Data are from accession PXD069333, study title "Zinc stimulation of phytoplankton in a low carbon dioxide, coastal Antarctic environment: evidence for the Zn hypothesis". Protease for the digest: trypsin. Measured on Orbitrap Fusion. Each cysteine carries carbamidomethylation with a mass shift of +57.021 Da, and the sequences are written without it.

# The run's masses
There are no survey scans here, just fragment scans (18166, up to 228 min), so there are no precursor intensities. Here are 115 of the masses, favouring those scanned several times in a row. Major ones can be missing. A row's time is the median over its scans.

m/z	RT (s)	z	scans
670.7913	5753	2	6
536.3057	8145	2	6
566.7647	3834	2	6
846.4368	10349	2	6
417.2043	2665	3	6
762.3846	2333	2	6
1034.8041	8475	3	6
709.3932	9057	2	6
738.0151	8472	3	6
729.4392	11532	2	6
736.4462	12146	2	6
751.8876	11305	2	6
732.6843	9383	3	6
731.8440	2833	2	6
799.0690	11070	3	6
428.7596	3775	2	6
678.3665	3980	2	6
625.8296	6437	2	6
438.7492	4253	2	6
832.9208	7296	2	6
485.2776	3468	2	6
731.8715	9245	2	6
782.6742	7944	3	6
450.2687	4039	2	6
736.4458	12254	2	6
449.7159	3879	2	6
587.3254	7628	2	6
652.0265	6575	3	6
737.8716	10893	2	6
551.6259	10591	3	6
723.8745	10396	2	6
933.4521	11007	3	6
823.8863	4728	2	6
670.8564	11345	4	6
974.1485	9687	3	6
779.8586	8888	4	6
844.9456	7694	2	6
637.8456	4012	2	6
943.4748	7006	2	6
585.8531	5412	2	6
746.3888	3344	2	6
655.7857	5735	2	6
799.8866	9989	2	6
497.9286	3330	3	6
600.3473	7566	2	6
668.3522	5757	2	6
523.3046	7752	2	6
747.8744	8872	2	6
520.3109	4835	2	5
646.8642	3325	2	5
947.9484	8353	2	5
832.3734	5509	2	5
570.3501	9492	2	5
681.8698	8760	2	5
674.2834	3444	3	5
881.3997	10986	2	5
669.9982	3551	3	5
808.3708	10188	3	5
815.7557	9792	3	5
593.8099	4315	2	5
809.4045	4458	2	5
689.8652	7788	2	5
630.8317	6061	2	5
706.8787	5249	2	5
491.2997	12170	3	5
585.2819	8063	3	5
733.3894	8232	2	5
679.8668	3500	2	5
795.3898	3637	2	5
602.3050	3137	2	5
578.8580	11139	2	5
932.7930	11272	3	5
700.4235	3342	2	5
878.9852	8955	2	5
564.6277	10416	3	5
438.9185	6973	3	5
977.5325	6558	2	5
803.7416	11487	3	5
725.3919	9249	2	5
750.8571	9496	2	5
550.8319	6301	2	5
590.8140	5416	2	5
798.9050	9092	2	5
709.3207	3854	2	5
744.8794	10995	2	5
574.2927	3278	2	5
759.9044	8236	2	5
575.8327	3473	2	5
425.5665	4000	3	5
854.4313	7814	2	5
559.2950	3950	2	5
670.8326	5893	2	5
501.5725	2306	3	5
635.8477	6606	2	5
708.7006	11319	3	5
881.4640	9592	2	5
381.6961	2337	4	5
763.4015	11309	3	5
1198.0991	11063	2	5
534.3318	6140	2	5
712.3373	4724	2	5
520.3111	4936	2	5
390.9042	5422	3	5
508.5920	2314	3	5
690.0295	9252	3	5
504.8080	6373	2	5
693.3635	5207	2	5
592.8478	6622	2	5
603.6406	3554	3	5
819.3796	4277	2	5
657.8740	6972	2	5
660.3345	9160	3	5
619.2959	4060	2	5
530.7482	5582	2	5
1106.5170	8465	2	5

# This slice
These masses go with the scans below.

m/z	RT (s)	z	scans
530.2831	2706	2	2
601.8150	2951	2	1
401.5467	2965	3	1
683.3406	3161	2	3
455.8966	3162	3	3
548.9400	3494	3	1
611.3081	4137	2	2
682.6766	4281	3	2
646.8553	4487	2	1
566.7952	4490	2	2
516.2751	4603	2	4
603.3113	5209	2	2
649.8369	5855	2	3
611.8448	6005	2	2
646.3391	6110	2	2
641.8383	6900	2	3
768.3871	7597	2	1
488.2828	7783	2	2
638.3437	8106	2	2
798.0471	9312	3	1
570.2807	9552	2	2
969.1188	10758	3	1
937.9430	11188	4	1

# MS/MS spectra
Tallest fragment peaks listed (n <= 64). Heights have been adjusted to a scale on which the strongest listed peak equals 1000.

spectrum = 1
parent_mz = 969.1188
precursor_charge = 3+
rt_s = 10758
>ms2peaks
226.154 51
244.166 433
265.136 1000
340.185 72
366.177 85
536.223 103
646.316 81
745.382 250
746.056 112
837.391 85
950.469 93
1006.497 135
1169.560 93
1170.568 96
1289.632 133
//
Explained peaks:
ion	m/z
y2	244.166
y5	646.316
y6	745.382
y8	1006.497
y9	1169.560
b7	837.391
b8	950.469
b11	1289.632
y2-18	226.154
int PLE	340.185
int HDI	366.177
int PWHD	536.223
y9 isotope	1170.568
Hits:
1. TISPWHDIPLEAGDGM[Oxidation]YNFVCEIPK - 0.90

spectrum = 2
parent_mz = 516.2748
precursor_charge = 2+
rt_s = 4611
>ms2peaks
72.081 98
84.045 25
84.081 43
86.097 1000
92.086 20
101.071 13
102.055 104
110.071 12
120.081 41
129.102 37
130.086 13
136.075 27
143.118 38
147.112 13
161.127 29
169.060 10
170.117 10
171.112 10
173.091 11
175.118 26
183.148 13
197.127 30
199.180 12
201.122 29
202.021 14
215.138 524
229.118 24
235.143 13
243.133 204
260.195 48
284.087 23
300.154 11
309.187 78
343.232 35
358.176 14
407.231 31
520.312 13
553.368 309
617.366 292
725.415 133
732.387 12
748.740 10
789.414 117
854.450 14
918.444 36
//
Explained peaks:
ion	m/z
y1	147.112
y2	260.195
y3	407.231
y4	520.312
y5	617.366
y5^2	309.187
y6	732.387
y7	789.414
b2	243.133
b3	300.154
y1-18	129.102
y1-17	130.086
y3-64	343.232
y5-64	553.368
y7-64	725.415
a2	215.138
int PLM[Oxidation]	358.176
imm(E-18)	84.045
imm(K-17)	84.081
imm(L/I)	86.097
imm(E)	102.055
Hits:
1. LEGDPLM[Oxidation]IK - 0.99

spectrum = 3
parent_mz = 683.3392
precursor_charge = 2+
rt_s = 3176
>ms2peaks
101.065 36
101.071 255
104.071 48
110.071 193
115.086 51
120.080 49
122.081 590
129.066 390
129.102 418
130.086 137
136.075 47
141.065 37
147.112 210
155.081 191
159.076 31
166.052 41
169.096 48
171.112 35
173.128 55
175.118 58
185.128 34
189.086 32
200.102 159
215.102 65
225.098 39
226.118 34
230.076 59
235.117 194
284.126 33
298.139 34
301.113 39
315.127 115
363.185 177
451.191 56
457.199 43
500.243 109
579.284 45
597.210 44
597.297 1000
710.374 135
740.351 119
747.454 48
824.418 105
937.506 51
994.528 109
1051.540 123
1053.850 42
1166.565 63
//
Explained peaks:
ion	m/z
y1	147.112
y3	363.185
y4	500.243
y5	597.297
y6	710.374
y7	824.418
y8	937.506
y9	994.528
y10	1051.540
y11	1166.565
b2	129.066
b3	200.102
b4	315.127
y1-18	129.102
y1-17	130.086
y5-18	579.284
a2	101.071
int GL	171.112
int HS	225.098
int DGG	230.076
int PH	235.117
int ADGG	301.113
int PHSE	451.191
imm(H)	110.071
Hits:
1. GAADGGLNIPHSEK - 0.99

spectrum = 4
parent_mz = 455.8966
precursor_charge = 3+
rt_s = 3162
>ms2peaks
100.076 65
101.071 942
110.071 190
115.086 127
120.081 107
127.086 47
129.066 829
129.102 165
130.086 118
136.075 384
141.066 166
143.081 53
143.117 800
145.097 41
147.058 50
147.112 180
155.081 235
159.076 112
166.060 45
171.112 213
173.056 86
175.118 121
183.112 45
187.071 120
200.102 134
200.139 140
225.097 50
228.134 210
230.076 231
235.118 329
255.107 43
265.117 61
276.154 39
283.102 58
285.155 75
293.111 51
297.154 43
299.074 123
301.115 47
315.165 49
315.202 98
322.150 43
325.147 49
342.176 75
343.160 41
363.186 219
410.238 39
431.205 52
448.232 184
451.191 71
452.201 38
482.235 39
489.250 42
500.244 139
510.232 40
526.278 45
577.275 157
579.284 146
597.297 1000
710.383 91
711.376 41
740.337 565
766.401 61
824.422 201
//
The same neutral mass as scan 3, in a different charge state and at about the same time. Shared peaks include scan 3's b2, b3, y1, y3, y4, y5, y6 and y7.
Explained peaks:
ion	m/z
y1	147.112
y2	276.154
y3	363.186
y4	500.244
y5	597.297
y6	710.383
y7	824.422
y10^2	526.278
b2	129.066
b3	200.102
y1-18	129.102
y1-17	130.086
y4-18	482.235
y5-18	579.284
y9-17^2	489.250
a2	101.071
int AA-28	115.086
int AA	143.081
int GL-28	143.117
int AD-28	159.076
int GL	171.112
int DG	173.056
int AD	187.071
int LN-28	200.139
int HS	225.097
int LN	228.134
int DGG	230.076
int PH	235.118
int GLN	285.155
int ADGG	301.115
int PHS	322.150
int GGLN	342.176
int DGGL	343.160
int PHSE	451.191
imm(H)	110.071
Hits:
1. GAADGGLNIPHSEK - 0.99

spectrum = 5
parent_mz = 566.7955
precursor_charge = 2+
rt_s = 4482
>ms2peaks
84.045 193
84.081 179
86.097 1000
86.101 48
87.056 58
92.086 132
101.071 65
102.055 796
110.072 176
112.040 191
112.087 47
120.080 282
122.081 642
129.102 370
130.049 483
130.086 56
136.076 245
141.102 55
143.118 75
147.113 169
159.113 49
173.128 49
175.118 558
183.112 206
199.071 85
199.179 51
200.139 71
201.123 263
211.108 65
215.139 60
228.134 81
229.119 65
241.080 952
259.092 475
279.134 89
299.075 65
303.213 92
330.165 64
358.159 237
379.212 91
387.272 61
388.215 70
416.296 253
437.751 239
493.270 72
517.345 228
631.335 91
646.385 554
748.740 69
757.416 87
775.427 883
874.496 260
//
Explained peaks:
ion	m/z
y1	147.113
y2	303.213
y4	517.345
y5	646.385
y6	775.427
y6^2	388.215
y7	874.496
y7^2	437.751
b2	259.092
b3	358.159
y1-18	129.102
y1-17	130.086
y6-18	757.416
y6-18^2	379.212
y8-18^2	493.270
b2-18	241.080
a1	102.055
a3	330.165
int EV-28	201.123
int EV-18	211.108
int LT	215.139
int EV	229.119
imm(E-18)	84.045
imm(K-17)	84.081
imm(L/I)	86.097
imm(R-17)	112.087
Hits:
1. EEVEELTRK - 0.90

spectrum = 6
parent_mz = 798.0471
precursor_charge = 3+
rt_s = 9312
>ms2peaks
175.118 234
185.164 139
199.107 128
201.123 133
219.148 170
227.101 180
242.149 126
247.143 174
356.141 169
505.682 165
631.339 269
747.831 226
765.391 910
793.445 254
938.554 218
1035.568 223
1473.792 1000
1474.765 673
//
Explained peaks: nothing assigned
Hits: unassigned

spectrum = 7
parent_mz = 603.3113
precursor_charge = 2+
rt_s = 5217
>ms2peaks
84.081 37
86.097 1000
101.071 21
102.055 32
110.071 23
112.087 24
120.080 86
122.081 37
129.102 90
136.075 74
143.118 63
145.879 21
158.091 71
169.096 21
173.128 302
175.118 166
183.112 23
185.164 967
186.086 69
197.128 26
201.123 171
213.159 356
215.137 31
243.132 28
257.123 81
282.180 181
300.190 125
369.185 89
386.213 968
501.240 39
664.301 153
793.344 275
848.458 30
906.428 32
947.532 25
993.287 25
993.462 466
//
Explained peaks:
ion	m/z
y1	175.118
y3	386.213
y4	501.240
y5	664.301
y6	793.344
y7	906.428
y8	993.462
b2	213.159
b3	300.190
y1-17	158.091
y3-17	369.185
b3-18	282.180
a2	185.164
int IS-28	173.128
int IS-18	183.112
int IS	201.123
int IE-28	215.137
int IE	243.132
imm(L/I)	86.097
imm(E)	102.055
imm(R-17)	112.087
imm(Y)	136.075
Hits:
1. VISIEYDPNR - 0.99

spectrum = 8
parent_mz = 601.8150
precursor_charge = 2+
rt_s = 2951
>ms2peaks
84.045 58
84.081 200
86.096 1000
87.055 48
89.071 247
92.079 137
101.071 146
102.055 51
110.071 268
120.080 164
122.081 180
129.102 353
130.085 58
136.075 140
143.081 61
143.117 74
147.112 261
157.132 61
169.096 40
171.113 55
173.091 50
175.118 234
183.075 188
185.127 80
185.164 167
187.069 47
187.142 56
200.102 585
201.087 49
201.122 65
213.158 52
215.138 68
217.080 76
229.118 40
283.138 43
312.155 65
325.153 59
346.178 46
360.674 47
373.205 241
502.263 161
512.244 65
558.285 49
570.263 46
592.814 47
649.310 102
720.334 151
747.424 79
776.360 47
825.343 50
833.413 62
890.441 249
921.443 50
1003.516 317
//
Explained peaks:
ion	m/z
y1	175.118
y4	512.244
y5	649.310
y5^2	325.153
y6	720.334
y6^2	360.674
y7	833.413
y8	890.441
y9	1003.516
y9^2	502.263
b2	200.102
b2-17	183.075
p-18^2	592.814
int LG-28	143.117
int LA-28	157.132
int LG	171.113
int LA	185.127
imm(Q-17)	84.045
imm(L/I)	86.096
imm(Q)	101.071
imm(H)	110.071
imm(Y)	136.075
Hits:
1. AQLGLAHSYSR - 0.99

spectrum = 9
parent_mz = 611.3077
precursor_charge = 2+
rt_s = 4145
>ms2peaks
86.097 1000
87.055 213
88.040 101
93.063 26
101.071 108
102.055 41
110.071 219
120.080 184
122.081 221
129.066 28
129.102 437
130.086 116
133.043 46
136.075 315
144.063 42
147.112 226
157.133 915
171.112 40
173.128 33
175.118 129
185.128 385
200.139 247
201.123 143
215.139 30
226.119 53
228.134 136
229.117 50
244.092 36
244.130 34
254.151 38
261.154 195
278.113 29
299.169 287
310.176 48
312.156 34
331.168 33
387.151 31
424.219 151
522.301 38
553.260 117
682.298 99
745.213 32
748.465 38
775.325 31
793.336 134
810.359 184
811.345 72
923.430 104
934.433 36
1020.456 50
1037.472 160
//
Explained peaks:
ion	m/z
y1	147.112
y2	261.154
y3	424.219
y4	553.260
y5	682.298
y6	810.359
y7	923.430
y8	1037.472
b2	185.128
b3	299.169
y1-18	129.102
y1-17	130.086
y2-17	244.130
y6-17	793.336
y8-17	1020.456
b5-18	522.301
a2	157.133
int LN-28	200.139
int LN	228.134
int YN	278.113
int QEE	387.151
imm(L/I)	86.097
imm(N)	87.055
imm(Q)	101.071
imm(E)	102.055
imm(Y)	136.075
Hits:
1. ALNLQEEYNK - 0.99

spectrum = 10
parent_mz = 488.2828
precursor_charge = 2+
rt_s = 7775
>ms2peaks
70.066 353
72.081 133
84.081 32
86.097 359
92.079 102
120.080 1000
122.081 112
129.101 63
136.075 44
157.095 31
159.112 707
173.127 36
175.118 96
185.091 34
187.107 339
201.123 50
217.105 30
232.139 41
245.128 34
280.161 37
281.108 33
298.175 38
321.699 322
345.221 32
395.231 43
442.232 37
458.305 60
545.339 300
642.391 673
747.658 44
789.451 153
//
Explained peaks:
ion	m/z
y1	175.118
y2	232.139
y3	345.221
y4	458.305
y5	545.339
y6	642.391
y6^2	321.699
y7	789.451
y7^2	395.231
b2	187.107
a2	159.112
int PS-28	157.095
int SL-28	173.127
int PS	185.091
int SL	201.123
int FP	245.128
int PSL	298.175
imm(P)	70.066
imm(V)	72.081
imm(L/I)	86.097
imm(F)	120.080
Hits:
1. SVFPSLIGR - 0.99

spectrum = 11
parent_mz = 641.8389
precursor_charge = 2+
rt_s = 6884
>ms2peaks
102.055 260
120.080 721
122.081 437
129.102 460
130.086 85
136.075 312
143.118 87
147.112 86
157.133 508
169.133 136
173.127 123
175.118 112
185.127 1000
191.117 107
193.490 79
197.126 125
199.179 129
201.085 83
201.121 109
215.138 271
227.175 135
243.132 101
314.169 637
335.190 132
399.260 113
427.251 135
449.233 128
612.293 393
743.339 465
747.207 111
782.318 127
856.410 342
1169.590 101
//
Explained peaks:
ion	m/z
y1	147.112
y3	335.190
y4	449.233
y5	612.293
y6	743.339
y7	856.410
y10	1169.590
b2	185.127
b3	314.169
b4	427.251
y1-18	129.102
y1-17	130.086
a2	157.133
a4	399.260
int LL-28	199.179
int AE	201.085
int EL-28	215.138
int LL	227.175
int EL	243.132
imm(E)	102.055
imm(Y)	136.075
Hits:
1. LAELLMYNSTK - 0.99

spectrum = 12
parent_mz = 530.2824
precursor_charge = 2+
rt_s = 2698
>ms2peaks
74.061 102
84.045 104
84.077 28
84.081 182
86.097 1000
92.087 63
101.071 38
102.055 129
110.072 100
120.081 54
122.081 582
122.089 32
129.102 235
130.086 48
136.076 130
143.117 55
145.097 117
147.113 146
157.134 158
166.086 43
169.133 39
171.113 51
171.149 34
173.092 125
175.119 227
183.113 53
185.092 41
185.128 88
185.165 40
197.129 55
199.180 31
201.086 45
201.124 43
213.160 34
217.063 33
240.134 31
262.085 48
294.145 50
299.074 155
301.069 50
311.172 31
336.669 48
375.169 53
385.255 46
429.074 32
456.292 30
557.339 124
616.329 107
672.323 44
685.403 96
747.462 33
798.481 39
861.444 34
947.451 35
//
Explained peaks:
ion	m/z
y1	175.119
y3	385.255
y4	456.292
y5	557.339
y6	685.403
y7	798.481
b2	262.085
b3	375.169
b3-64	311.172
imm(T)	74.061
imm(Q-17)	84.045
imm(L/I)	86.097
imm(Q)	101.071
Hits:
1. M[Oxidation]NLQTAPIR - 0.99

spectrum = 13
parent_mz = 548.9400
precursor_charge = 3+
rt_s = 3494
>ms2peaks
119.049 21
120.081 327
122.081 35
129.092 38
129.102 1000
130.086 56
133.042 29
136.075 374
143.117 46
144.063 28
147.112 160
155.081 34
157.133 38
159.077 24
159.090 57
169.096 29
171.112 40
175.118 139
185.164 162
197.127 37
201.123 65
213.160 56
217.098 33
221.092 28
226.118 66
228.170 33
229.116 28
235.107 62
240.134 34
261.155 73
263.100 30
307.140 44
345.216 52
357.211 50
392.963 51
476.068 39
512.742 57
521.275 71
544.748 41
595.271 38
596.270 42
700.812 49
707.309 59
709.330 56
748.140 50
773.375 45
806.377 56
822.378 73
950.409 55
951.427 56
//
Explained peaks:
ion	m/z
y1	147.112
y2	261.155
y4	521.275
y6	822.378
y7	951.427
y8^2	544.748
y9^2	595.271
y11^2	709.330
y12^2	773.375
b2	228.170
b3	357.211
y1-18	129.102
y1-17	130.086
y8-64^2	512.742
y11-17^2	700.812
imm(W)	159.090
Hits:
1. VKEVTHEWDLM[Oxidation]NK - 0.99

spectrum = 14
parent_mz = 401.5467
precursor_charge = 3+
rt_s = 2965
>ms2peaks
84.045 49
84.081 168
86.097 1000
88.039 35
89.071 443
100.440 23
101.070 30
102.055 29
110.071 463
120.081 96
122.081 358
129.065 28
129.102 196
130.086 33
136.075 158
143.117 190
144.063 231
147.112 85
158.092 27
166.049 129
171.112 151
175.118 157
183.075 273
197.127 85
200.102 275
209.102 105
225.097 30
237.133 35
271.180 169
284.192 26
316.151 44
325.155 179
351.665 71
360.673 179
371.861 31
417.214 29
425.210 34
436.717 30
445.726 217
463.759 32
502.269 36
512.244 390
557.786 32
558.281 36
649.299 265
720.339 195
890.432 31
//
The same neutral mass as scan 8, at another charge and at about the same time. The peaks in common include scan 8's b2, y1, y4, y5, y5^2, y6, y6^2 and y9^2.
Explained peaks:
ion	m/z
y1	175.118
y3	425.210
y4	512.244
y5	649.299
y5^2	325.155
y6	720.339
y6^2	360.673
y7^2	417.214
y8^2	445.726
y9^2	502.269
b2	200.102
y1-17	158.092
y5-18^2	316.151
y6-18^2	351.665
y8-18^2	436.717
y10-17^2	557.786
b2-17	183.075
int LG-28	143.117
int LG	171.112
int AH	209.102
int HS	225.097
imm(Q-17)	84.045
imm(L/I)	86.097
imm(Q)	101.070
imm(H)	110.071
imm(Y)	136.075
Hits:
1. AQLGLAHSYSR - 0.99

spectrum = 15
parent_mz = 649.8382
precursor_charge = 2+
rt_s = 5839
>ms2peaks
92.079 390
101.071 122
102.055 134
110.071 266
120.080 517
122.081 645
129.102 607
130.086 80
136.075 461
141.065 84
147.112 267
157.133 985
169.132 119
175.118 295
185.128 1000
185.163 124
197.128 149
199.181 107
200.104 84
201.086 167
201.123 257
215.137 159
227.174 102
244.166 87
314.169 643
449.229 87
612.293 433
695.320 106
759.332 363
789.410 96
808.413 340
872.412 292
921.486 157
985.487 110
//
Against scan 11, the neutral mass is about 16.00 Da heavier. Recurring here: that scan's b2, b3, y1, y4 and y5. Moved by the same mass: that scan's y6 to 759.332, y7 to 872.412.
Explained peaks:
ion	m/z
y1	147.112
y4	449.229
y5	612.293
y6	759.332
y7	872.412
y8	985.487
b2	185.128
b3	314.169
y1-18	129.102
y1-17	130.086
y7-64	808.413
a2	157.133
int LL-28	199.181
int AE	201.086
int LL	227.174
imm(E)	102.055
imm(Y)	136.075
Hits:
1. LAELLM[Oxidation]YNSTK - 0.99

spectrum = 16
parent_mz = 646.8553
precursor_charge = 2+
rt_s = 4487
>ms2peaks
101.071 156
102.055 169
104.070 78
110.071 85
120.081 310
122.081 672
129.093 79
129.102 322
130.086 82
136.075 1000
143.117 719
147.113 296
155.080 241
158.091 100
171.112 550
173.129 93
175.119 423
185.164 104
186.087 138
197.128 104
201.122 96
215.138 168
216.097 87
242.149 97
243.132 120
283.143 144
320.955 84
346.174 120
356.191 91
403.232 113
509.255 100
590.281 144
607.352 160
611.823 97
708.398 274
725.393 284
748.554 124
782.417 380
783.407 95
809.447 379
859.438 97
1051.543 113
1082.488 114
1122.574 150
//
Explained peaks:
ion	m/z
y1	175.119
y5	607.352
y6	708.398
y7	809.447
y9	1051.543
y10	1122.574
b2	171.112
b3	242.149
b4	356.191
y1-17	158.091
a2	143.117
imm(Q)	101.071
imm(F)	120.081
Hits:
1. AVANQTTATFIR - 0.90

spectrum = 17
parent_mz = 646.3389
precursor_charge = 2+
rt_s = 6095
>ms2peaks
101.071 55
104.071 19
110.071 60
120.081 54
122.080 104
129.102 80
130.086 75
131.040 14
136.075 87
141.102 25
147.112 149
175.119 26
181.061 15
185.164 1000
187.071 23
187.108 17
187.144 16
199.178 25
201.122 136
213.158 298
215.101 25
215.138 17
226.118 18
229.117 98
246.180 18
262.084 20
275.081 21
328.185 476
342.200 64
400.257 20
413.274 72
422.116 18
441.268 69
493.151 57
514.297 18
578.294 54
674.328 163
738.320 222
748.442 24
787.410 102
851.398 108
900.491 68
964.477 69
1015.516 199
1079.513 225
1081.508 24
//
Explained peaks:
ion	m/z
y1	147.112
y2	246.180
y5	578.294
y6	738.320
y7	851.398
y9	1079.513
b2	213.158
b3	328.185
b4	441.268
y1-18	129.102
y1-17	130.086
y5-64	514.297
y6-64	674.328
y7-64	787.410
y8-64	900.491
y9-64	1015.516
a2	185.164
a4	413.274
int VD-28	187.108
int DL-28	201.122
int VD	215.101
int DL	229.117
int NM[Oxidation]	262.084
int CN	275.081
int DLI	342.200
int CNM[Oxidation]	422.116
int CNM[Oxidation]A	493.151
Hits:
1. LVDLICNM[Oxidation]AVK - 0.99

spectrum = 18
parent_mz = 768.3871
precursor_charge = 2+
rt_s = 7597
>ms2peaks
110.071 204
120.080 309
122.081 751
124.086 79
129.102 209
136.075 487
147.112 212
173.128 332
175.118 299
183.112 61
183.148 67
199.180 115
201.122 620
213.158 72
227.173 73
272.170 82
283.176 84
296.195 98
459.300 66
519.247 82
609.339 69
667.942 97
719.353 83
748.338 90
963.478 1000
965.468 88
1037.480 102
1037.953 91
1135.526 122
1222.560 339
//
Explained peaks:
ion	m/z
y1	175.118
y4	519.247
y6	719.353
y8	963.478
y10	1135.526
y11	1222.560
b2	201.122
b2-18	183.112
b3-18	296.195
a2	173.128
imm(F)	120.080
Hits:
1. LSISGDPFTVNETR - 0.90

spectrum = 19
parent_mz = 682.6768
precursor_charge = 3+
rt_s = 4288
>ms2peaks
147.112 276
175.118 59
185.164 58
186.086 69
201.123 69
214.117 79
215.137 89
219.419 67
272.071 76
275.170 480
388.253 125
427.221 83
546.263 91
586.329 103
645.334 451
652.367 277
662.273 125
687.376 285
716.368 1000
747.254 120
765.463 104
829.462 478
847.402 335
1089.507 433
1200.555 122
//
Explained peaks:
ion	m/z
y1	147.112
y3	275.170
y4	388.253
y7	687.376
y8	847.402
y11	1089.507
b4	546.263
b5	645.334
b6	716.368
b7	829.462
y2-17	201.123
y12-17	1200.555
int QG	186.086
Hits:
1. M[Oxidation]RELVAIQGGQCGNQIGAK - 0.99

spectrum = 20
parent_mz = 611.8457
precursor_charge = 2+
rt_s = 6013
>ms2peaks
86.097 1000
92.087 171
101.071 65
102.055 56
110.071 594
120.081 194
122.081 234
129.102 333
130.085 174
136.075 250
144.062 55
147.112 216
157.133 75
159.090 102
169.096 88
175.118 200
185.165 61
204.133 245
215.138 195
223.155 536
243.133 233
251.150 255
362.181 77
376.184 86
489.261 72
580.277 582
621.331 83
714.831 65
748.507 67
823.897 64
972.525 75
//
Explained peaks:
ion	m/z
y1	147.112
y2	204.133
y4	376.184
y5	489.261
y9	972.525
b2	251.150
b5	621.331
y1-18	129.102
y1-17	130.085
b3-18	362.181
a2	223.155
int IE-28	215.138
int IE	243.133
imm(L/I)	86.097
imm(Q)	101.071
imm(E)	102.055
imm(H)	110.071
Hits:
1. HIEIQILGDGK - 0.99

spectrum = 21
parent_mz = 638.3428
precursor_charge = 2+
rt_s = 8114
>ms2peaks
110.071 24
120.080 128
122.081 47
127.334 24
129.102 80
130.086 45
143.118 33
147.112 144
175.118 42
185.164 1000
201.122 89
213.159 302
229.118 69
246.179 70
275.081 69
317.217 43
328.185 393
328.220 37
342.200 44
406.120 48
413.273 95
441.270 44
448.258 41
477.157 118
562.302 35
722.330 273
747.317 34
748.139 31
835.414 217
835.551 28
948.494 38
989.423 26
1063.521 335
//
Compared with scan 17, this peptide measures about 15.99 Da lighter. Recurring here: that scan's b2, b3, b4, y1 and y2. Moved by the same mass: that scan's y5 to 562.302, y6 to 722.330, y7 to 835.414, y9 to 1063.521.
Explained peaks:
ion	m/z
y1	147.112
y2	246.179
y3	317.217
y4	448.258
y5	562.302
y6	722.330
y7	835.414
y8	948.494
y9	1063.521
b2	213.159
b3	328.185
b4	441.270
y1-18	129.102
y1-17	130.086
a2	185.164
a4	413.273
int DL-28	201.122
int DL	229.118
int CN	275.081
int DLI	342.200
int CNM	406.120
int CNMA	477.157
Hits:
1. LVDLICNMAVK - 0.99

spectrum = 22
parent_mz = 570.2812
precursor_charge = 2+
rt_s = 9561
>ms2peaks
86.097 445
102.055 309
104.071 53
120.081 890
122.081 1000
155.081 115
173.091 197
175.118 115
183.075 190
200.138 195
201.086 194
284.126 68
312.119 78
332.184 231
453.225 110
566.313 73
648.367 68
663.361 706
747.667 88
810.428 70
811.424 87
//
Explained peaks:
ion	m/z
y1	175.118
y3	453.225
y4	566.313
y5	663.361
y5^2	332.184
y6	810.428
b2	201.086
b2-18	183.075
b3-18	312.119
a1	102.055
a2	173.091
imm(L/I)	86.097
imm(F)	120.081
Hits:
1. EAEFPLFMR - 0.99

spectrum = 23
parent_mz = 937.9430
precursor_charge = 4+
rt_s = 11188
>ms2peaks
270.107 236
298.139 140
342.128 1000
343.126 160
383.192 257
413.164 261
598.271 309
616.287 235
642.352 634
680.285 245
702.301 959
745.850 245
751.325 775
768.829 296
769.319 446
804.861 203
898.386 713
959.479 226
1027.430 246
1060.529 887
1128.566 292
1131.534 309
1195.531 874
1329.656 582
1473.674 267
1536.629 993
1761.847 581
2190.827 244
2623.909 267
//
Explained peaks:
ion	m/z
y5	680.285
y6	751.325
y7	898.386
y8	1027.430
y10	1195.531
y10^2	598.271
y13	1536.629
y13^2	768.829
b6	642.352
b9	959.479
b10	1060.529
b13	1329.656
b17	1761.847
y5-64	616.287
int PGD	270.107
int APE	298.139
int PED	342.128
int PGDL	383.192
int APED	413.164
Hits:
1. AETALRPGYTPGDLGFDPLGLAPEDPAEFAEM[Oxidation]QEK - 0.90

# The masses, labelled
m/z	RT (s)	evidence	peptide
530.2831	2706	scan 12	M[Oxidation]NLQTAPIR
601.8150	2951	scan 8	AQLGLAHSYSR
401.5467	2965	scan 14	AQLGLAHSYSR
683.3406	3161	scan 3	GAADGGLNIPHSEK
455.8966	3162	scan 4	GAADGGLNIPHSEK
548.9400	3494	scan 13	VKEVTHEWDLM[Oxidation]NK
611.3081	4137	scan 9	ALNLQEEYNK
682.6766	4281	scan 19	M[Oxidation]RELVAIQGGQCGNQIGAK
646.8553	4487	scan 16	AVANQTTATFIR
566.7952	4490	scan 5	EEVEELTRK
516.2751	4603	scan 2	LEGDPLM[Oxidation]IK
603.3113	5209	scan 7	VISIEYDPNR
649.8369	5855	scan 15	LAELLM[Oxidation]YNSTK
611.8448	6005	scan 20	HIEIQILGDGK
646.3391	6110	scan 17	LVDLICNM[Oxidation]AVK
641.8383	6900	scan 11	LAELLMYNSTK
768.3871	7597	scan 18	LSISGDPFTVNETR
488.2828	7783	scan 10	SVFPSLIGR
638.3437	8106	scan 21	LVDLICNMAVK
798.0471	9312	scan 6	not assigned
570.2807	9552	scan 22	EAEFPLFMR
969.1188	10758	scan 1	TISPWHDIPLEAGDGM[Oxidation]YNFVCEIPK
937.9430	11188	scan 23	AETALRPGYTPGDLGFDPLGLAPEDPAEFAEM[Oxidation]QEK